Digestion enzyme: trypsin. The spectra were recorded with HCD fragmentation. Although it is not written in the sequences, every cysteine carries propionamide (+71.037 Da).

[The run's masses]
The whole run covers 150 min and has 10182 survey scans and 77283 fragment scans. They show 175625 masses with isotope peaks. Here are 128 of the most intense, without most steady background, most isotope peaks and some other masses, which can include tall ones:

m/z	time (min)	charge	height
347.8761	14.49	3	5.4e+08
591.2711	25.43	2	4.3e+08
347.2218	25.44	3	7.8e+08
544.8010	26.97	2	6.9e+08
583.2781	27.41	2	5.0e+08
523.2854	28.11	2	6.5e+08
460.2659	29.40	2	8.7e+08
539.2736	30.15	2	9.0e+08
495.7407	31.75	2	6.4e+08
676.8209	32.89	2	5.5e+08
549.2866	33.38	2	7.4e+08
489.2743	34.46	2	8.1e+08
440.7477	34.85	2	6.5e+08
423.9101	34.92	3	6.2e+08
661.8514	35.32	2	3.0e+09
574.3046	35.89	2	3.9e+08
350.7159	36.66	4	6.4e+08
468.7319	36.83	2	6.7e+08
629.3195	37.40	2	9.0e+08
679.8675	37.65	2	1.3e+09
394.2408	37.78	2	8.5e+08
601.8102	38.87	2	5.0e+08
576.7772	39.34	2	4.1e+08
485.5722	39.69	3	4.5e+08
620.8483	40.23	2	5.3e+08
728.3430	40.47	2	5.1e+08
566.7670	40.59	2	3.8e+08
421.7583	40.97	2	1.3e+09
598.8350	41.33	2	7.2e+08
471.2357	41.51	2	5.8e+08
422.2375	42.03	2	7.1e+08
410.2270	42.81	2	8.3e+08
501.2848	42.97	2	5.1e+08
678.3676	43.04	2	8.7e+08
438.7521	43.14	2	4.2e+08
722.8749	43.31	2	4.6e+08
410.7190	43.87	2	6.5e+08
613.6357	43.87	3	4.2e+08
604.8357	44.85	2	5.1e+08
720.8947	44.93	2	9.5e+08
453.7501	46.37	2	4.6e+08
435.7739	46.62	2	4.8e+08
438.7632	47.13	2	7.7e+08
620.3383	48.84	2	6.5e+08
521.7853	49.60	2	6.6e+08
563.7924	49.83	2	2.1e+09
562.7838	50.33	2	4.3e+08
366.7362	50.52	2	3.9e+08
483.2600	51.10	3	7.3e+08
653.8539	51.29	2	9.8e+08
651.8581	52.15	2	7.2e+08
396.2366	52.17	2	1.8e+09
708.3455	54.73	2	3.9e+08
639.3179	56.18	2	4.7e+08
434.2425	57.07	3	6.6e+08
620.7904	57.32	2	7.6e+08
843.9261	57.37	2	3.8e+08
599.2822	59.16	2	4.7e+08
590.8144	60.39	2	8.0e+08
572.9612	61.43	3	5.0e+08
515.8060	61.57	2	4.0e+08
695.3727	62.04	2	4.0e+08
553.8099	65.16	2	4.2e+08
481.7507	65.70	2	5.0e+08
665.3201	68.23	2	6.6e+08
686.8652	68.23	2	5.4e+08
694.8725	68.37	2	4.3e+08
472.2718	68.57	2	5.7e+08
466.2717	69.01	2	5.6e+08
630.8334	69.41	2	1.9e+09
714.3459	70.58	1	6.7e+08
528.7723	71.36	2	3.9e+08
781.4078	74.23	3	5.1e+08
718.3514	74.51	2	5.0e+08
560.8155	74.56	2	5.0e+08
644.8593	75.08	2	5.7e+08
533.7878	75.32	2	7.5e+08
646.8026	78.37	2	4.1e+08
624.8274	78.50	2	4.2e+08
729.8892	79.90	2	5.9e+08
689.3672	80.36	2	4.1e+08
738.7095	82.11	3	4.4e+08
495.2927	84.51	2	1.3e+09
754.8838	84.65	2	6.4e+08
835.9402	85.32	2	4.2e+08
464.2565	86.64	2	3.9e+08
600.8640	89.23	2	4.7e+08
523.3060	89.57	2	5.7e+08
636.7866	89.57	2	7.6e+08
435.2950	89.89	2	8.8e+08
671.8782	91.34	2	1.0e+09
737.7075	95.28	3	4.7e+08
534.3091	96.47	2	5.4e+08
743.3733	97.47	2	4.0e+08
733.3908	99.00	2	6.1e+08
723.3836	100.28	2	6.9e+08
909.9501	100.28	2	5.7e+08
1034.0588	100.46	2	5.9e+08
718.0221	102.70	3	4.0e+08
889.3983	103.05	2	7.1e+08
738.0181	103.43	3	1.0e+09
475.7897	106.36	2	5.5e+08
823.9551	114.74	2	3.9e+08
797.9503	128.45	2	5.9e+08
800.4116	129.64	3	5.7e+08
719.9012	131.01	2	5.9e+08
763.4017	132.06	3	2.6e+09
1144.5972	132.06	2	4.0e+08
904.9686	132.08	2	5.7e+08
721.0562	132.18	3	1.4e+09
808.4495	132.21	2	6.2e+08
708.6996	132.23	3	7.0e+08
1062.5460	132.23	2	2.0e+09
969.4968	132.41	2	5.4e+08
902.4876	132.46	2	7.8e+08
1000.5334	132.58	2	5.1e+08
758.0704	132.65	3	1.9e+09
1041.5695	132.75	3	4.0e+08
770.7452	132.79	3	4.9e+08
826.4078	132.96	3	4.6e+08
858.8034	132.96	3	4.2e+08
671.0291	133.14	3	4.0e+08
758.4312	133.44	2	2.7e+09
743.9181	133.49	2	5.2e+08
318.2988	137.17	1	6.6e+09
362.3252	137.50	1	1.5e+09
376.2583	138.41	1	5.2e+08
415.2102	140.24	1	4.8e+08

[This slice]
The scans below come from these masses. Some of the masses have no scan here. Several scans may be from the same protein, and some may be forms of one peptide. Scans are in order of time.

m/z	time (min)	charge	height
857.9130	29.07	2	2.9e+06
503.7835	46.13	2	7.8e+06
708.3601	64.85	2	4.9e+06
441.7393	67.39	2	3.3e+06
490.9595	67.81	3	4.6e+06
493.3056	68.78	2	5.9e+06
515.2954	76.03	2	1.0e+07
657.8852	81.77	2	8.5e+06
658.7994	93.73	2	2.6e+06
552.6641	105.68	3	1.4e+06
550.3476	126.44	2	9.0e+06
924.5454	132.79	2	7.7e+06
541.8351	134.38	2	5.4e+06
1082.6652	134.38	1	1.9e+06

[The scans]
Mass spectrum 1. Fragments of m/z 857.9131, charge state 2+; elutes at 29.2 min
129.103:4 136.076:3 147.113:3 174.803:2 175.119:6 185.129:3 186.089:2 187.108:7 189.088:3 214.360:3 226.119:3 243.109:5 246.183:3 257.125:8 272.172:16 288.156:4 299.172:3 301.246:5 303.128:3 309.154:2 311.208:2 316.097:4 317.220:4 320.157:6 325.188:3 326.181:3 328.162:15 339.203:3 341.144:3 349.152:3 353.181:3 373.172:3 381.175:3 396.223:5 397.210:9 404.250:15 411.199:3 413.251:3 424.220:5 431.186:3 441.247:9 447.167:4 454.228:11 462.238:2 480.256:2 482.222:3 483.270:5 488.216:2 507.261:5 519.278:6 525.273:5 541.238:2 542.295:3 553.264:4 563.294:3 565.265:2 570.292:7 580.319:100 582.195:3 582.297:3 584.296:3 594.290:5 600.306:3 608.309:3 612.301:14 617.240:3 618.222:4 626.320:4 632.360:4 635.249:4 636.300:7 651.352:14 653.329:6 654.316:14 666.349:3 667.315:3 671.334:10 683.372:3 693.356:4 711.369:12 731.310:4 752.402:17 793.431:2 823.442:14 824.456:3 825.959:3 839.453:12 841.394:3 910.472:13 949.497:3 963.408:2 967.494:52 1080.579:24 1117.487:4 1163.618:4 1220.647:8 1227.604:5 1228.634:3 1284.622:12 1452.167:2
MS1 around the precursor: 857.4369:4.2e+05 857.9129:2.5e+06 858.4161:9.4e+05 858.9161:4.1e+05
Possible identities: unidentified

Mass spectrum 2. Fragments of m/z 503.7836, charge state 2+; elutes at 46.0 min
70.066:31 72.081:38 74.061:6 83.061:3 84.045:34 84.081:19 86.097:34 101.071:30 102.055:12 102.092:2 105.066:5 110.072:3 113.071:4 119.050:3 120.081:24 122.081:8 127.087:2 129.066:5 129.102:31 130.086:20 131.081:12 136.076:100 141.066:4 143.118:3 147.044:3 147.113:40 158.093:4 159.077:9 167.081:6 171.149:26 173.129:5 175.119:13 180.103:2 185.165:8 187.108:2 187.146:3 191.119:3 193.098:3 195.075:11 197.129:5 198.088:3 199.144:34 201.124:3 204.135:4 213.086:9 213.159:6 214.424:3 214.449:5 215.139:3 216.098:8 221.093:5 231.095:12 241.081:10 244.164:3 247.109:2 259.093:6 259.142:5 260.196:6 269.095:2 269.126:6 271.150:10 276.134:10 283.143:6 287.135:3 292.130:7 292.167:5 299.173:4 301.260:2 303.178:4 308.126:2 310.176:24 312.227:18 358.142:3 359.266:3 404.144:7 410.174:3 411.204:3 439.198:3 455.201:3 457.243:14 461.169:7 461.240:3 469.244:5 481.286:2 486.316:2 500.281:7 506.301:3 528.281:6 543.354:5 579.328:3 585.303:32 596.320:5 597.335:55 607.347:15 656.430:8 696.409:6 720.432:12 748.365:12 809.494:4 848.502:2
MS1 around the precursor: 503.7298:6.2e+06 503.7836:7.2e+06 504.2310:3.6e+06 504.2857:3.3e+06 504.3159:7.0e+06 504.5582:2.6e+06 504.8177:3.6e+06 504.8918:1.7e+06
Possible identities:
- ASQLTM(ox)VLK - 99%
Assignments:
147.113	y1
260.196	y2
359.266	y3
506.301	y4
607.347	y5
720.432	y6
159.077	b2
287.135	b3
129.102	y1-H2O
130.086	y1-NH3
543.354	y5-CH4SO
656.430	y6-CH4SO
141.066	b2-H2O
269.126	b3-H2O
131.081	a2
259.142	a3
461.240	int LTM(ox)V
72.081	Imm-V
74.061	Imm-T
84.045	Imm-Q-NH3
84.081	Imm-K-NH3
86.097	Imm-L/I
101.071	Imm-Q
Probably co-isolated: EEYGAFYK [z=2] - b2 259.093, y2 310.176, y3 457.243, y4 528.281, y5 585.303, y6 748.365

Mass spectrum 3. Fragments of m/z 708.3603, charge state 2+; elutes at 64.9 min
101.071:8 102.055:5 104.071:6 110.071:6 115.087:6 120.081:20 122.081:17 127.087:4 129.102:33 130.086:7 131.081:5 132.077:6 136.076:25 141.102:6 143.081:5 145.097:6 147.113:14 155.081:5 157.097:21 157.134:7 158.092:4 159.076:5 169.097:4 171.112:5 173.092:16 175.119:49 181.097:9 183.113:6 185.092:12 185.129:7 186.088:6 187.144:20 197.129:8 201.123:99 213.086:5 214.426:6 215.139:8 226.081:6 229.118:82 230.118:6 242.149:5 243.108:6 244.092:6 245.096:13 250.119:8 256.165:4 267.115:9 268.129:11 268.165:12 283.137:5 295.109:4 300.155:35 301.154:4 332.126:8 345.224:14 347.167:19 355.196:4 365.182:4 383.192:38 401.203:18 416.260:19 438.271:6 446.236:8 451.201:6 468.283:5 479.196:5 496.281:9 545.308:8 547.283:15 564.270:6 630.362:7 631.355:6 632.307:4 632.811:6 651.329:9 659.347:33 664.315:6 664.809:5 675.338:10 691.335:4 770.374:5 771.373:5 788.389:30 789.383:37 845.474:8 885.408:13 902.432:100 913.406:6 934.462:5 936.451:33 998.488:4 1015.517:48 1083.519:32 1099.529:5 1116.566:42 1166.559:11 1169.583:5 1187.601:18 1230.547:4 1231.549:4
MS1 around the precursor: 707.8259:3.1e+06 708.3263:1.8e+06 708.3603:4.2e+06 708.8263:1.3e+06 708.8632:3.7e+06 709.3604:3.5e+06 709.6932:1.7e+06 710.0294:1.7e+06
Possible identities:
- DLATLNENEAGLR - 99%
Assignments:
175.119	y1
345.224	y3
416.260	y4
545.308	y5
659.347	y6
788.389	y7
902.432	y8
1015.517	y9
1116.566	y10
1187.601	y11
229.118	b2
300.155	b3
401.203	b4
158.092	y1-NH3
770.374	y7-H2O
885.408	y8-NH3
998.488	y9-NH3
1099.529	y10-NH3
1169.583	y11-H2O
383.192	b4-H2O
496.281	b5-H2O
201.123	a2
145.097	int AT-CO
155.081	int AT-H2O
157.134	int LA-CO
171.112	int GL
173.092	int AT
185.129	int LA
187.144	int TL-CO
197.129	int TL-H2O
215.139	int TL
226.081	int NE-H2O
242.149	int AGL
244.092	int NE
102.055	Imm-E

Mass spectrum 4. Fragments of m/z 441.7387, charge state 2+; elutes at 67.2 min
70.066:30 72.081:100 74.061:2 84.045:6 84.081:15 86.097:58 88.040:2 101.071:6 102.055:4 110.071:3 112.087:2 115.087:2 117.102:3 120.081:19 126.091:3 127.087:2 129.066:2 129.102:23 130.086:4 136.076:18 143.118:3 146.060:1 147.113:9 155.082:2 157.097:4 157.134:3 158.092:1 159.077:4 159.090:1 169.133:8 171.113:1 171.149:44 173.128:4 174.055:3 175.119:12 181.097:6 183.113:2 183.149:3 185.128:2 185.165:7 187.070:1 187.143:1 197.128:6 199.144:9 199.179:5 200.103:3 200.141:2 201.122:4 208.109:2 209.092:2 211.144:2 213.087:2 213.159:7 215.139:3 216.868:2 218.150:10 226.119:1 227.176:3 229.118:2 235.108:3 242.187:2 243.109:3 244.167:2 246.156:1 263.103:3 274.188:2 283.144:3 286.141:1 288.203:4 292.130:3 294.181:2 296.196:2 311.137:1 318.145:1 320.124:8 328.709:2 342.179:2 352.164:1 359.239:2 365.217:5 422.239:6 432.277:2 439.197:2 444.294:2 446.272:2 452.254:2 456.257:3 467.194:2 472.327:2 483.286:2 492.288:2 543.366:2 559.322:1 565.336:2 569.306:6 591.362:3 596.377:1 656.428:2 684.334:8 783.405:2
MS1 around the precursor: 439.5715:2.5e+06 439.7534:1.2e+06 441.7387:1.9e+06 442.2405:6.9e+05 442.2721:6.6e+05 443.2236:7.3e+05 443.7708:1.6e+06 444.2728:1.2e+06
Possible identities:
- VVDFGFAK - 99%
Assignments:
147.113	y1
218.150	y2
365.217	y3
422.239	y4
569.306	y5
684.334	y6
783.405	y7
199.144	b2
129.102	y1-H2O
130.086	y1-NH3
200.141	y2-H2O
201.122	y2-NH3
171.149	a2
320.124	int DFG
352.164	int FGF
467.194	int DFGF
72.081	Imm-V
84.081	Imm-K-NH3
88.040	Imm-D
120.081	Imm-F

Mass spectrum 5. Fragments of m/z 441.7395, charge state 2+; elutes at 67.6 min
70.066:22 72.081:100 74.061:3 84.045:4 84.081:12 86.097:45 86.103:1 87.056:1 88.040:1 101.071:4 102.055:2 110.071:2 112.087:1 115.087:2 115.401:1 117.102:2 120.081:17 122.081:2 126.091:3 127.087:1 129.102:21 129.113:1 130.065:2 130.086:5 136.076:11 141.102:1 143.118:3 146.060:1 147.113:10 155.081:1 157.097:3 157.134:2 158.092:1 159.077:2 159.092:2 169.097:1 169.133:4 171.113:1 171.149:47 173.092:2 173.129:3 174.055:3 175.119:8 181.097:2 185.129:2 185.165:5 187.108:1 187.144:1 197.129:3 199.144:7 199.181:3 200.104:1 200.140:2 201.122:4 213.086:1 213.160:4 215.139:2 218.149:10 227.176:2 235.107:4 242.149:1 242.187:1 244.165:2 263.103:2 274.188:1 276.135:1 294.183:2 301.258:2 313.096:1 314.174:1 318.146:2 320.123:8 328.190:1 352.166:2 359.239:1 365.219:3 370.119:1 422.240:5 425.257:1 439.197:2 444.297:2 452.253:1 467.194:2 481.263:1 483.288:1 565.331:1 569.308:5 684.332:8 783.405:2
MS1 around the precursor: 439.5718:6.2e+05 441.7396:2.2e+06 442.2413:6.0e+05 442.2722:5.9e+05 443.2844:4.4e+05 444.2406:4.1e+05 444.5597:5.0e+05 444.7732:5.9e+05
Same precursor as scan 4 and at about the same time. Recurring here: scan 4's b2, y1, y2, y3, y4, y5, y6 and y7.
Possible identities:
- VVDFGFAK - 99%
Assignments:
147.113	y1
218.149	y2
365.219	y3
422.240	y4
569.308	y5
684.332	y6
783.405	y7
199.144	b2
314.174	b3
129.102	y1-H2O
130.086	y1-NH3
200.140	y2-H2O
201.122	y2-NH3
171.149	a2
235.107	int DF-CO
263.103	int DF
276.135	int GFA
320.123	int DFG
352.166	int FGF
467.194	int DFGF
72.081	Imm-V
84.081	Imm-K-NH3
88.040	Imm-D
120.081	Imm-F

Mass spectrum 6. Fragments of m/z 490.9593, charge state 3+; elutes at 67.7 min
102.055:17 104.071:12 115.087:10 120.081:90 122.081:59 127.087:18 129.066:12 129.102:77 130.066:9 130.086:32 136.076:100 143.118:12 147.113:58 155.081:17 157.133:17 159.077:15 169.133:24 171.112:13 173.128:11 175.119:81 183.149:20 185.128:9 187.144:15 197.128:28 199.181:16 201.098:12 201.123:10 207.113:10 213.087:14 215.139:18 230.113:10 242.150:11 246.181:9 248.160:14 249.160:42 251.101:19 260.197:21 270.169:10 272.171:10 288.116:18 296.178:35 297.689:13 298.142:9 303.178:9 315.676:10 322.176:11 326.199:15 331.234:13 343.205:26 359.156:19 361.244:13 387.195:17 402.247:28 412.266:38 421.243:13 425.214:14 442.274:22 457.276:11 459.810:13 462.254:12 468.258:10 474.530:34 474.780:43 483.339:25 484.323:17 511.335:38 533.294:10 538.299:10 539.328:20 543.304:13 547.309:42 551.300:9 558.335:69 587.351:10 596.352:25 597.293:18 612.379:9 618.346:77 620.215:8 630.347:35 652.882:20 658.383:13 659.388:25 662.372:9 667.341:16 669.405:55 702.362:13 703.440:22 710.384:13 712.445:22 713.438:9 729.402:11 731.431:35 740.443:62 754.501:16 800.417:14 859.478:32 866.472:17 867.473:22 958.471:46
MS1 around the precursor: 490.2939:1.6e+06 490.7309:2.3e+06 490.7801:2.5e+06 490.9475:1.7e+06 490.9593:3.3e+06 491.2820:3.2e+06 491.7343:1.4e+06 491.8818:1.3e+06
Possible identities:
- RVVGVTGALASE(me)AVK - 35%
- something unlisted - 65%
Assignments:
147.113	y1
246.181	y2
547.309	y5
618.346	y6
731.431	y7
412.266	b4
511.335	b5
612.379	b6
669.405	b7
740.443	b8
129.102	y1-H2O
130.086	y1-NH3
421.243	y9-H2O^2+
120.081	b2-NH3^2+
297.689	b6-H2O^2+
326.199	b7-H2O^2+
483.339	a5
712.445	a8
230.113	int TGA
242.150	int GAL

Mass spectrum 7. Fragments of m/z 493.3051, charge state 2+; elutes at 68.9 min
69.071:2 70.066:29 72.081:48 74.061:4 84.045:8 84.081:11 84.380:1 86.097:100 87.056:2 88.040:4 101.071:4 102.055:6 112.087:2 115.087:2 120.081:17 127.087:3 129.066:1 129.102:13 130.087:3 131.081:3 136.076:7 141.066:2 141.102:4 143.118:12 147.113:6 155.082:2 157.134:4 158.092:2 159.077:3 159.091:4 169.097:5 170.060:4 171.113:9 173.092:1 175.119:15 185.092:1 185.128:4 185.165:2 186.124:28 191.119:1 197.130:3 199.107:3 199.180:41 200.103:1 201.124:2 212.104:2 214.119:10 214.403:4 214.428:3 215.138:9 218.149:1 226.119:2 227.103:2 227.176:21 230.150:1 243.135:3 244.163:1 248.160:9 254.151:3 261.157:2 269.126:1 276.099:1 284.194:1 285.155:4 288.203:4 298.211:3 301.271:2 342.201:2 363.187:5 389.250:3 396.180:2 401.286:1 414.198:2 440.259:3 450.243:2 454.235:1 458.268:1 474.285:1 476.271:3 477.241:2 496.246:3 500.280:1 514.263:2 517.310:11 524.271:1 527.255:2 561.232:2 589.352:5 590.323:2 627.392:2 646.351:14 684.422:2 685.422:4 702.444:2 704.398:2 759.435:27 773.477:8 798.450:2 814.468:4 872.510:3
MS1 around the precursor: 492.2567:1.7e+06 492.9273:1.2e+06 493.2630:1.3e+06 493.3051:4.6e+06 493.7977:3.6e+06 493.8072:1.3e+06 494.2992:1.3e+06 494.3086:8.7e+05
Possible identities:
- LLLEQTLR - 99%
Assignments:
175.119	y1
288.203	y2
389.250	y3
517.310	y4
646.351	y5
759.435	y6
227.176	b2
158.092	y1-NH3
500.280	y4-NH3
199.180	a2
74.061	Imm-T
84.045	Imm-E-H2O
86.097	Imm-L/I
101.071	Imm-Q
102.055	Imm-E
112.087	Imm-R-NH3
Probably co-isolated: NVAILLDTK [z=2] - y1 147.113, b2 214.119, y2 248.160, b3 285.155, y3 363.187, y4 476.271, y5 589.352, y6 702.444, y7 773.477

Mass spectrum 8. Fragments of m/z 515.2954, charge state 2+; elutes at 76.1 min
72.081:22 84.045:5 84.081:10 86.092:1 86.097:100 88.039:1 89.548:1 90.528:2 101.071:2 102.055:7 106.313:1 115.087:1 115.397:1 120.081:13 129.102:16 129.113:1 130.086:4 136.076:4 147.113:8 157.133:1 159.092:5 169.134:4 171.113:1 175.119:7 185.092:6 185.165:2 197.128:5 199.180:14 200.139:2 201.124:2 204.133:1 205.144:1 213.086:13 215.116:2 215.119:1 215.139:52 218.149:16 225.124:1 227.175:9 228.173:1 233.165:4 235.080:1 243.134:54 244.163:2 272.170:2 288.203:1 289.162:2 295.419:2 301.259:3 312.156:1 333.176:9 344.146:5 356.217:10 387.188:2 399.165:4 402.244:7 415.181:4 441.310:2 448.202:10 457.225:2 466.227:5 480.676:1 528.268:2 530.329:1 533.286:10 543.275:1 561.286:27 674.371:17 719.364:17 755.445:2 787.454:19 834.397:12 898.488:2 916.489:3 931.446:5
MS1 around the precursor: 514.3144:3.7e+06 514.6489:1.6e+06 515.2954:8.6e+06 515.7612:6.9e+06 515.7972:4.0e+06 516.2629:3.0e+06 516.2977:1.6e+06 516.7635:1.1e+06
Possible identities:
- LELIIDDAK - 99%
Assignments:
147.113	y1
218.149	y2
333.176	y3
448.202	y4
561.286	y5
674.371	y6
787.454	y7
916.489	y8
243.134	b2
356.217	b3
129.102	y1-H2O
130.086	y1-NH3
200.139	y2-H2O
201.124	y2-NH3
543.275	y5-H2O
898.488	y8-H2O
225.124	b2-H2O
215.139	a2
199.180	int LI-CO
227.175	int LI
344.146	int IDD
415.181	int IDDA
457.225	int IIDD
84.045	Imm-E-H2O
84.081	Imm-K-NH3
86.097	Imm-L/I
88.039	Imm-D
102.055	Imm-E

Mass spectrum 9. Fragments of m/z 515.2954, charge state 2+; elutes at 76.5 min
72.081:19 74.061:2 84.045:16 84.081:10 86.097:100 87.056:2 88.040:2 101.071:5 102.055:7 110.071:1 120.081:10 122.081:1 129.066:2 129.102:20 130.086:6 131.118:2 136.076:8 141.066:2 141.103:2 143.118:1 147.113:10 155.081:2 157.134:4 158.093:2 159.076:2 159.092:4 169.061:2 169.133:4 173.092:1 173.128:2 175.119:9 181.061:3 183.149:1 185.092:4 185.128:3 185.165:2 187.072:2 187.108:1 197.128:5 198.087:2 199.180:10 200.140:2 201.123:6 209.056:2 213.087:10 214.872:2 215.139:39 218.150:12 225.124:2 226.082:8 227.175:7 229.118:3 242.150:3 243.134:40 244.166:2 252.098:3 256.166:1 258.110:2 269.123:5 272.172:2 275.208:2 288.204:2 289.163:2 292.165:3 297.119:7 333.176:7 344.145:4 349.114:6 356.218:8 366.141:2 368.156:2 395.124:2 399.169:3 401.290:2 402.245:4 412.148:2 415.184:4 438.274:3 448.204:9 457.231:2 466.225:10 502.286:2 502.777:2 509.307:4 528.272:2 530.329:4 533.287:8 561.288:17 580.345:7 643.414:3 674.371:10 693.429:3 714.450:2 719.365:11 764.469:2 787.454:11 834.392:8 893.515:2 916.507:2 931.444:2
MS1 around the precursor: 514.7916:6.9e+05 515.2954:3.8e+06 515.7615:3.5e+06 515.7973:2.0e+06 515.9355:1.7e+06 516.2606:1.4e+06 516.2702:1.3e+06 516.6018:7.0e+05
The same precursor as scan 8 and at about the same time. The peaks in common include that scan's y1, y2, y3, y4, y5, y6, y7 and y8.
Possible identities:
- LELIIDDAK - 99%
Assignments:
147.113	y1
218.150	y2
333.176	y3
448.204	y4
561.288	y5
674.371	y6
787.454	y7
916.507	y8
243.134	b2
356.218	b3
129.102	y1-H2O
130.086	y1-NH3
200.140	y2-H2O
201.123	y2-NH3
225.124	b2-H2O
215.139	a2
159.076	int DA-CO
187.072	int DA
199.180	int LI-CO
227.175	int LI
229.118	int ID
344.145	int IDD
415.184	int IDDA
457.231	int IIDD
84.045	Imm-E-H2O
84.081	Imm-K-NH3
86.097	Imm-L/I
88.040	Imm-D
102.055	Imm-E

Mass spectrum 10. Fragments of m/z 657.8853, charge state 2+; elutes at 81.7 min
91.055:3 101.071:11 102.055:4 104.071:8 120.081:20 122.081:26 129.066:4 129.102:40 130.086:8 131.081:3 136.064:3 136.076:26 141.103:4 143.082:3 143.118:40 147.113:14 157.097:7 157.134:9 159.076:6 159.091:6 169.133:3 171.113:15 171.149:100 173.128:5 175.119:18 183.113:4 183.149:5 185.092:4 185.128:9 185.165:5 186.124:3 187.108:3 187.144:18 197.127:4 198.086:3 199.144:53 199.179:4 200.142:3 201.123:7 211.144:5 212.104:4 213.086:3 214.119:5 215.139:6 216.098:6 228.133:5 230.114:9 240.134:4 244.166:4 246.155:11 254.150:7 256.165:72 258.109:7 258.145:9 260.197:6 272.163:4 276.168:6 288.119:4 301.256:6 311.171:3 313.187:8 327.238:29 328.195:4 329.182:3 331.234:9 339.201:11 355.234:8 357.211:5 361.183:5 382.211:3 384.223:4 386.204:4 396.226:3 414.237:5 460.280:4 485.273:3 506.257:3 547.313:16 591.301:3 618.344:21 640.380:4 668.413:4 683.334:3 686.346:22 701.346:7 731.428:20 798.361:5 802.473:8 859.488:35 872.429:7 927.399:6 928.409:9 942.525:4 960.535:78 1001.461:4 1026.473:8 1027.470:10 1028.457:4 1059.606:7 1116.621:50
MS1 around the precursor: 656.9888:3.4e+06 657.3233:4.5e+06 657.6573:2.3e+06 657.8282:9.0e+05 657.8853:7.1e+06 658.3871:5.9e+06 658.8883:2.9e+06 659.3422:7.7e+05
Possible identities: no peptide assigned

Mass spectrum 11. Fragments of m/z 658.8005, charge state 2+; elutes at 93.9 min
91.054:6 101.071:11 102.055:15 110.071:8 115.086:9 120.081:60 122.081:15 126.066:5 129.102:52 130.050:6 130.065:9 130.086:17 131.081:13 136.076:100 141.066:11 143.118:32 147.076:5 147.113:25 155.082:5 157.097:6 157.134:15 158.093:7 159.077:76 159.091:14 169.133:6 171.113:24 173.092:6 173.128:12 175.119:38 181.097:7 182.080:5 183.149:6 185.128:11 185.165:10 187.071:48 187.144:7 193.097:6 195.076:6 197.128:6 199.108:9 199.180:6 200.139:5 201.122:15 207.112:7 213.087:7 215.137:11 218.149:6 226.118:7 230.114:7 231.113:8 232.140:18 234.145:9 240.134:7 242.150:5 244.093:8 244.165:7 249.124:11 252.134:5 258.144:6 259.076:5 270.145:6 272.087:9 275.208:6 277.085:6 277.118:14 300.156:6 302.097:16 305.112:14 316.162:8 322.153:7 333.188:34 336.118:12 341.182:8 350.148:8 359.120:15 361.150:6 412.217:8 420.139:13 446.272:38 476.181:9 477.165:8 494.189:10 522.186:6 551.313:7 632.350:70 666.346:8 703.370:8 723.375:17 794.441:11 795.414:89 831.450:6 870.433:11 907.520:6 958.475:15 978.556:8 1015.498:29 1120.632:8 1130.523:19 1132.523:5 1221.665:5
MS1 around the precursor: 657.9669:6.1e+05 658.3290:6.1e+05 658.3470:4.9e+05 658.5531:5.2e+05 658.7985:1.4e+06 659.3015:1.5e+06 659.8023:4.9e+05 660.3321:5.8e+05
Possible identities:
- DADGYYWITGR - 99%
Assignments:
175.119	y1
232.140	y2
333.188	y3
446.272	y4
632.350	y5
795.414	y6
958.475	y7
1015.498	y8
1130.523	y9
187.071	b2
302.097	b3
359.120	b4
522.186	b5
158.093	y1-NH3
316.162	y3-NH3
159.077	a2
494.189	a5
187.144	int IT-CO
197.128	int IT-H2O
215.137	int IT
244.093	int ADG
322.153	int YW-CO
336.118	int DGY
350.148	int YW
136.076	Imm-Y
159.091	Imm-W

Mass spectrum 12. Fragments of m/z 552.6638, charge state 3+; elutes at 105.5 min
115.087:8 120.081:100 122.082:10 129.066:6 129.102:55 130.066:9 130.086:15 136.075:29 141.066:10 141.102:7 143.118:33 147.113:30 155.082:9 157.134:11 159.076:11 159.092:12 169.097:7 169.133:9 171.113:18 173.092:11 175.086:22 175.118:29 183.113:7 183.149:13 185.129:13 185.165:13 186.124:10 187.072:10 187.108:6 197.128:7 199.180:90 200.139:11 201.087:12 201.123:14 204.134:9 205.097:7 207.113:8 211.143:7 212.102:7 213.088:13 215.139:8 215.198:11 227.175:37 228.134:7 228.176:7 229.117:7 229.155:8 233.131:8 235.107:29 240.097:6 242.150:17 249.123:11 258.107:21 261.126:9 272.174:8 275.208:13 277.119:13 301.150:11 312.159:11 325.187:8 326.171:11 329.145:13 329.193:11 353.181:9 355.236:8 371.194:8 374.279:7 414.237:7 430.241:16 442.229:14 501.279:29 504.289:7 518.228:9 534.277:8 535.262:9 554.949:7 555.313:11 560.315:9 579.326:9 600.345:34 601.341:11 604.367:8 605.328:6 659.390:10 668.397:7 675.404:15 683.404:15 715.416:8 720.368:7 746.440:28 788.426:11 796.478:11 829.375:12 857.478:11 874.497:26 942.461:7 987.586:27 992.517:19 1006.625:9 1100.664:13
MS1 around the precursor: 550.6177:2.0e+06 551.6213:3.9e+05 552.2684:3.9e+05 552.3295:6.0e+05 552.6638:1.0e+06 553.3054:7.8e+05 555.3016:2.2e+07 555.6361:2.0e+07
Possible identities:
- LLAEGALLQAATEVKK picked at isotope +1 - 99%
Assignments:
147.113	y1
275.208	y2
374.279	y3
604.367	y5
675.404	y6
746.440	y7
874.497	y8
987.586	y9
1100.664	y10
227.175	b2
555.313	b6
668.397	b7
129.102	y1-H2O
130.086	y1-NH3
857.478	y8-NH3
199.180	a2
240.097	int AEG-H2O
242.150	int GAL
258.107	int AEG
329.145	int AEGA
355.236	int LLQ
371.194	int LAEG
228.176	b2 isotope

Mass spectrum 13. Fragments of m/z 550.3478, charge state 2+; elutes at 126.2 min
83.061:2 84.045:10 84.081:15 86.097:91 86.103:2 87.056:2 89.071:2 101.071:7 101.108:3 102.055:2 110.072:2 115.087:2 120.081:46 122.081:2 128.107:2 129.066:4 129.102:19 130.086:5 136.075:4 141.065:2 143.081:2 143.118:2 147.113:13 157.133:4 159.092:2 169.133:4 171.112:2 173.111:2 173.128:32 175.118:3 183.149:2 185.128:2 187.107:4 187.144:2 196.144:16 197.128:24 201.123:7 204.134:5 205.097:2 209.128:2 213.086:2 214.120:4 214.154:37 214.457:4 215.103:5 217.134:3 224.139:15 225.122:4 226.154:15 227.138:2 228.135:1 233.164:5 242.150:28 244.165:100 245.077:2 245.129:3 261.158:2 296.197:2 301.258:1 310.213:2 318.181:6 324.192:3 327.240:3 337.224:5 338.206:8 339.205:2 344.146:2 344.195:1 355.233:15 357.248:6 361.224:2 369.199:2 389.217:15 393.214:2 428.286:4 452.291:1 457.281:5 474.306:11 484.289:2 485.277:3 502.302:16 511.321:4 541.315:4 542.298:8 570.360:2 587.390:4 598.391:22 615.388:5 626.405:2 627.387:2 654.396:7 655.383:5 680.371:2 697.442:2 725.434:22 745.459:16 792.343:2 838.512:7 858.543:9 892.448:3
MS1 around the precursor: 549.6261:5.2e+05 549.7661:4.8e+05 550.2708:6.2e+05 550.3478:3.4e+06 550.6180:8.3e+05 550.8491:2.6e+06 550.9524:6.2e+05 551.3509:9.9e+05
Possible identities:
- QLLFGLAIPK - 99%
Assignments:
147.113	y1
244.165	y2
357.248	y3
428.286	y4
598.391	y6
745.459	y7
858.543	y8
242.150	b2
355.233	b3
502.302	b4
129.102	y1-H2O
130.086	y1-NH3
226.154	y2-H2O
227.138	y2-NH3
224.139	b2-H2O
225.122	b2-NH3
337.224	b3-H2O
338.206	b3-NH3
484.289	b4-H2O
485.277	b4-NH3
541.315	b5-H2O
542.298	b5-NH3
654.396	b6-H2O
655.383	b6-NH3
725.434	b7-H2O
838.512	b8-H2O
101.071	a1
214.154	a2
327.240	a3
474.306	a4
143.118	int GL-CO
157.133	int LA-CO
171.112	int GL
185.128	int LA
205.097	int FG
233.164	int LF-CO
261.158	int LF
318.181	int LFG
389.217	int FGLA
84.045	Imm-Q-NH3
84.081	Imm-K-NH3
86.097	Imm-L/I
101.108	Imm-K
120.081	Imm-F

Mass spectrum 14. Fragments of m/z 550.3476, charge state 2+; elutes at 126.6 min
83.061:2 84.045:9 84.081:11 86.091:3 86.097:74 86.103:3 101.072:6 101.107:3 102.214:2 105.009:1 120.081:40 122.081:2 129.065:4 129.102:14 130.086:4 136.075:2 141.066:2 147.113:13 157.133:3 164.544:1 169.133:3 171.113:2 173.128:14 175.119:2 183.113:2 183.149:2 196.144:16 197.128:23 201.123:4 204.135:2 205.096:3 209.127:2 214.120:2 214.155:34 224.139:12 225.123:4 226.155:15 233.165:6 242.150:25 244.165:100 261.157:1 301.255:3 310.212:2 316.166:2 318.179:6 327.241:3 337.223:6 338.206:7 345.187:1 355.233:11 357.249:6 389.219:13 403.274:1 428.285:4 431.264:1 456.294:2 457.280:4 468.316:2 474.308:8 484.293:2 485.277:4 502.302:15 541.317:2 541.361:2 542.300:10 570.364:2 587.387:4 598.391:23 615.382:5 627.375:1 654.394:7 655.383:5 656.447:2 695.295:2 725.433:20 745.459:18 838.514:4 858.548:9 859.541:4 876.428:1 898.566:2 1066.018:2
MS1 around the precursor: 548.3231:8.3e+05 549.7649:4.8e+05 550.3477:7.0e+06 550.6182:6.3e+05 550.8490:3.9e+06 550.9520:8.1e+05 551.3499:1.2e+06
The same precursor as scan 13 and at about the same time. The peaks in common include that scan's b4, y1, y2, y3, y4, y6, y7 and y8.
Possible identities:
- QLLFGLAIPK - 99%
Assignments:
147.113	y1
244.165	y2
357.249	y3
428.285	y4
598.391	y6
745.459	y7
858.548	y8
242.150	b2
355.233	b3
502.302	b4
129.102	y1-H2O
130.086	y1-NH3
226.155	y2-H2O
224.139	b2-H2O
225.123	b2-NH3
337.223	b3-H2O
338.206	b3-NH3
484.293	b4-H2O
485.277	b4-NH3
541.317	b5-H2O
542.300	b5-NH3
654.394	b6-H2O
655.383	b6-NH3
725.433	b7-H2O
838.514	b8-H2O
101.072	a1
214.155	a2
327.241	a3
474.308	a4
171.113	int GL
205.096	int FG
233.165	int LF-CO
261.157	int LF
318.179	int LFG
389.219	int FGLA
431.264	int LLFG
84.045	Imm-Q-NH3
84.081	Imm-K-NH3
86.097	Imm-L/I
101.107	Imm-K
120.081	Imm-F

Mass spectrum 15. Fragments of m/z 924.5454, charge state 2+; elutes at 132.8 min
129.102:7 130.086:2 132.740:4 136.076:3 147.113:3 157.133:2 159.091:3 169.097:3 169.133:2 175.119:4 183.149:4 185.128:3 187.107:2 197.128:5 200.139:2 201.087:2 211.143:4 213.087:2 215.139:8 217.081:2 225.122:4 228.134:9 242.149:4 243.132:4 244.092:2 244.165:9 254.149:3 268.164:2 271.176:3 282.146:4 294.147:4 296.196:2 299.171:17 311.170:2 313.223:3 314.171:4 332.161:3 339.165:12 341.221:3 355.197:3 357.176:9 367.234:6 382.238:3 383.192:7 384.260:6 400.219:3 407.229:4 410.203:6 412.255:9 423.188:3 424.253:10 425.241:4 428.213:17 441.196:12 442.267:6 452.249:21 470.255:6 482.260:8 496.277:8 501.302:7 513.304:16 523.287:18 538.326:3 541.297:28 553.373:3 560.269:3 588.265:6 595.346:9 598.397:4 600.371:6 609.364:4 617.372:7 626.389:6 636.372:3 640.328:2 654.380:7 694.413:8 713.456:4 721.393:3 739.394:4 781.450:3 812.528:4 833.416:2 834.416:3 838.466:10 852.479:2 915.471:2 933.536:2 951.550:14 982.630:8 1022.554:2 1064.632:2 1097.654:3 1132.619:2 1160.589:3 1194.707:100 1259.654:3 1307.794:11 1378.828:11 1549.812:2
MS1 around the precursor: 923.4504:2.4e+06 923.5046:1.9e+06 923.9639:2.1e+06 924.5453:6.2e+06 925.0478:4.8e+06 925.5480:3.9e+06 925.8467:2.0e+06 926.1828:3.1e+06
Possible identities: no reliable match

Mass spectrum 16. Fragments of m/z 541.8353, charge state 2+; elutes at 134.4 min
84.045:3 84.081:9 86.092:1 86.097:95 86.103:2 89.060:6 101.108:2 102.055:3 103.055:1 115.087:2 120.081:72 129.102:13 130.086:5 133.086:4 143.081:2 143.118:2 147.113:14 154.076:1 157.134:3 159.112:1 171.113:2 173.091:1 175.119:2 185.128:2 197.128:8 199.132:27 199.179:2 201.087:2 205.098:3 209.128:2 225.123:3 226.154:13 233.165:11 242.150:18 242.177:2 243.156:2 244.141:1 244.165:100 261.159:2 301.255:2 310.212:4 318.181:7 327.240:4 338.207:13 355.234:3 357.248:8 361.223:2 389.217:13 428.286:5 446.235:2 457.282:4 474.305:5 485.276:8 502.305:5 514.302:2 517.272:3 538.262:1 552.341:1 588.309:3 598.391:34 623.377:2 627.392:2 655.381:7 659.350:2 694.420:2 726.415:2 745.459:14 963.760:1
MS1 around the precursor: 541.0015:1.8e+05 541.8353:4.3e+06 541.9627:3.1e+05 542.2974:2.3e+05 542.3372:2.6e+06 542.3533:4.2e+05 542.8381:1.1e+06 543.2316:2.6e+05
Against scan 14, the neutral mass is about 17.02 Da lighter. Shared peaks include scan 14's y1, y2, y3, y4, y6 and y7. Moved by the same mass: scan 14's b2 to 225.123, b3 to 338.207, b4 to 485.276.
Possible identities:
- (pyro)-QLLFGLAIPK - 99%
Assignments:
147.113	y1
244.165	y2
357.248	y3
428.286	y4
598.391	y6
745.459	y7
225.123	b2
338.207	b3
485.276	b4
655.381	b6
726.415	b7
129.102	y1-H2O
130.086	y1-NH3
226.154	y2-H2O
84.045	a1
197.128	a2
310.212	a3
457.282	a4
143.118	int GL-CO
157.134	int LA-CO
171.113	int GL
185.128	int LA
205.098	int FG
233.165	int LF-CO
242.150	int GLA
261.159	int LF
318.181	int LFG
355.234	int GLAI
389.217	int FGLA
84.081	Imm-K-NH3
86.097	Imm-L/I
101.108	Imm-K
120.081	Imm-F

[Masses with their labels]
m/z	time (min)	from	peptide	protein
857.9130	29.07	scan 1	no label	-
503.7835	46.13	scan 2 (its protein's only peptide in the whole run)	ASQLTM(ox)VLK	Nucleoplasmin-like domain-containing protein (A0A7S0DXS2) (rests on one peptide)
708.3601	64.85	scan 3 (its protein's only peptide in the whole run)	DLATLNENEAGLR	UBA domain-containing protein (A0A7S0H8L3) (rests on one peptide)
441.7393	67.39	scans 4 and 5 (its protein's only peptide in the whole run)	VVDFGFAK	cGMP-dependent protein kinase (A0A7S0EK06) (rests on one peptide)
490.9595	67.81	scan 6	RVVGVTGALASE(me)AVK (only a guess)	Alanine--tRNA ligase (A0A7S0HU02), if the peptide is right
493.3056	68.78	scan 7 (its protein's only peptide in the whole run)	LLLEQTLR	Mitofilin (A0A7S0ELG0) (rests on one peptide)
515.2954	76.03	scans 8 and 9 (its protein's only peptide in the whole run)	LELIIDDAK	thermospermine synthase (A0A7S1HQM5) (rests on one peptide)
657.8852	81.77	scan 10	no label	-
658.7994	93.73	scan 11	DADGYYWITGR	Acetyl-coenzyme A synthetase (A0A7S0F3D3)
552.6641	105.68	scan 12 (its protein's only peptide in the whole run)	LLAEGALLQAATEVKK picked at isotope +1	Mitofilin (A0A7S0ELG0) (rests on one peptide)
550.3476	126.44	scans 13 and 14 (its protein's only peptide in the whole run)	QLLFGLAIPK	W2 domain-containing protein (A0A7S0EN83) (rests on one peptide)
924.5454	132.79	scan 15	no label	-
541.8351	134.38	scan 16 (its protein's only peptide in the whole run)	(pyro)-QLLFGLAIPK	W2 domain-containing protein (A0A7S0EN83) (rests on one peptide)
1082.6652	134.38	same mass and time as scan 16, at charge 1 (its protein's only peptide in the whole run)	(pyro)-QLLFGLAIPK	W2 domain-containing protein (A0A7S0EN83) (rests on one peptide)

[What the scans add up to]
- Scans 7 and 12: 2 peptides of Mitofilin (PANT1444_LOCUS10315, A0A7S0ELG0, Phaeocystis antarctica). These scans cover residues 364-379 and 399-406 of its 419 residues.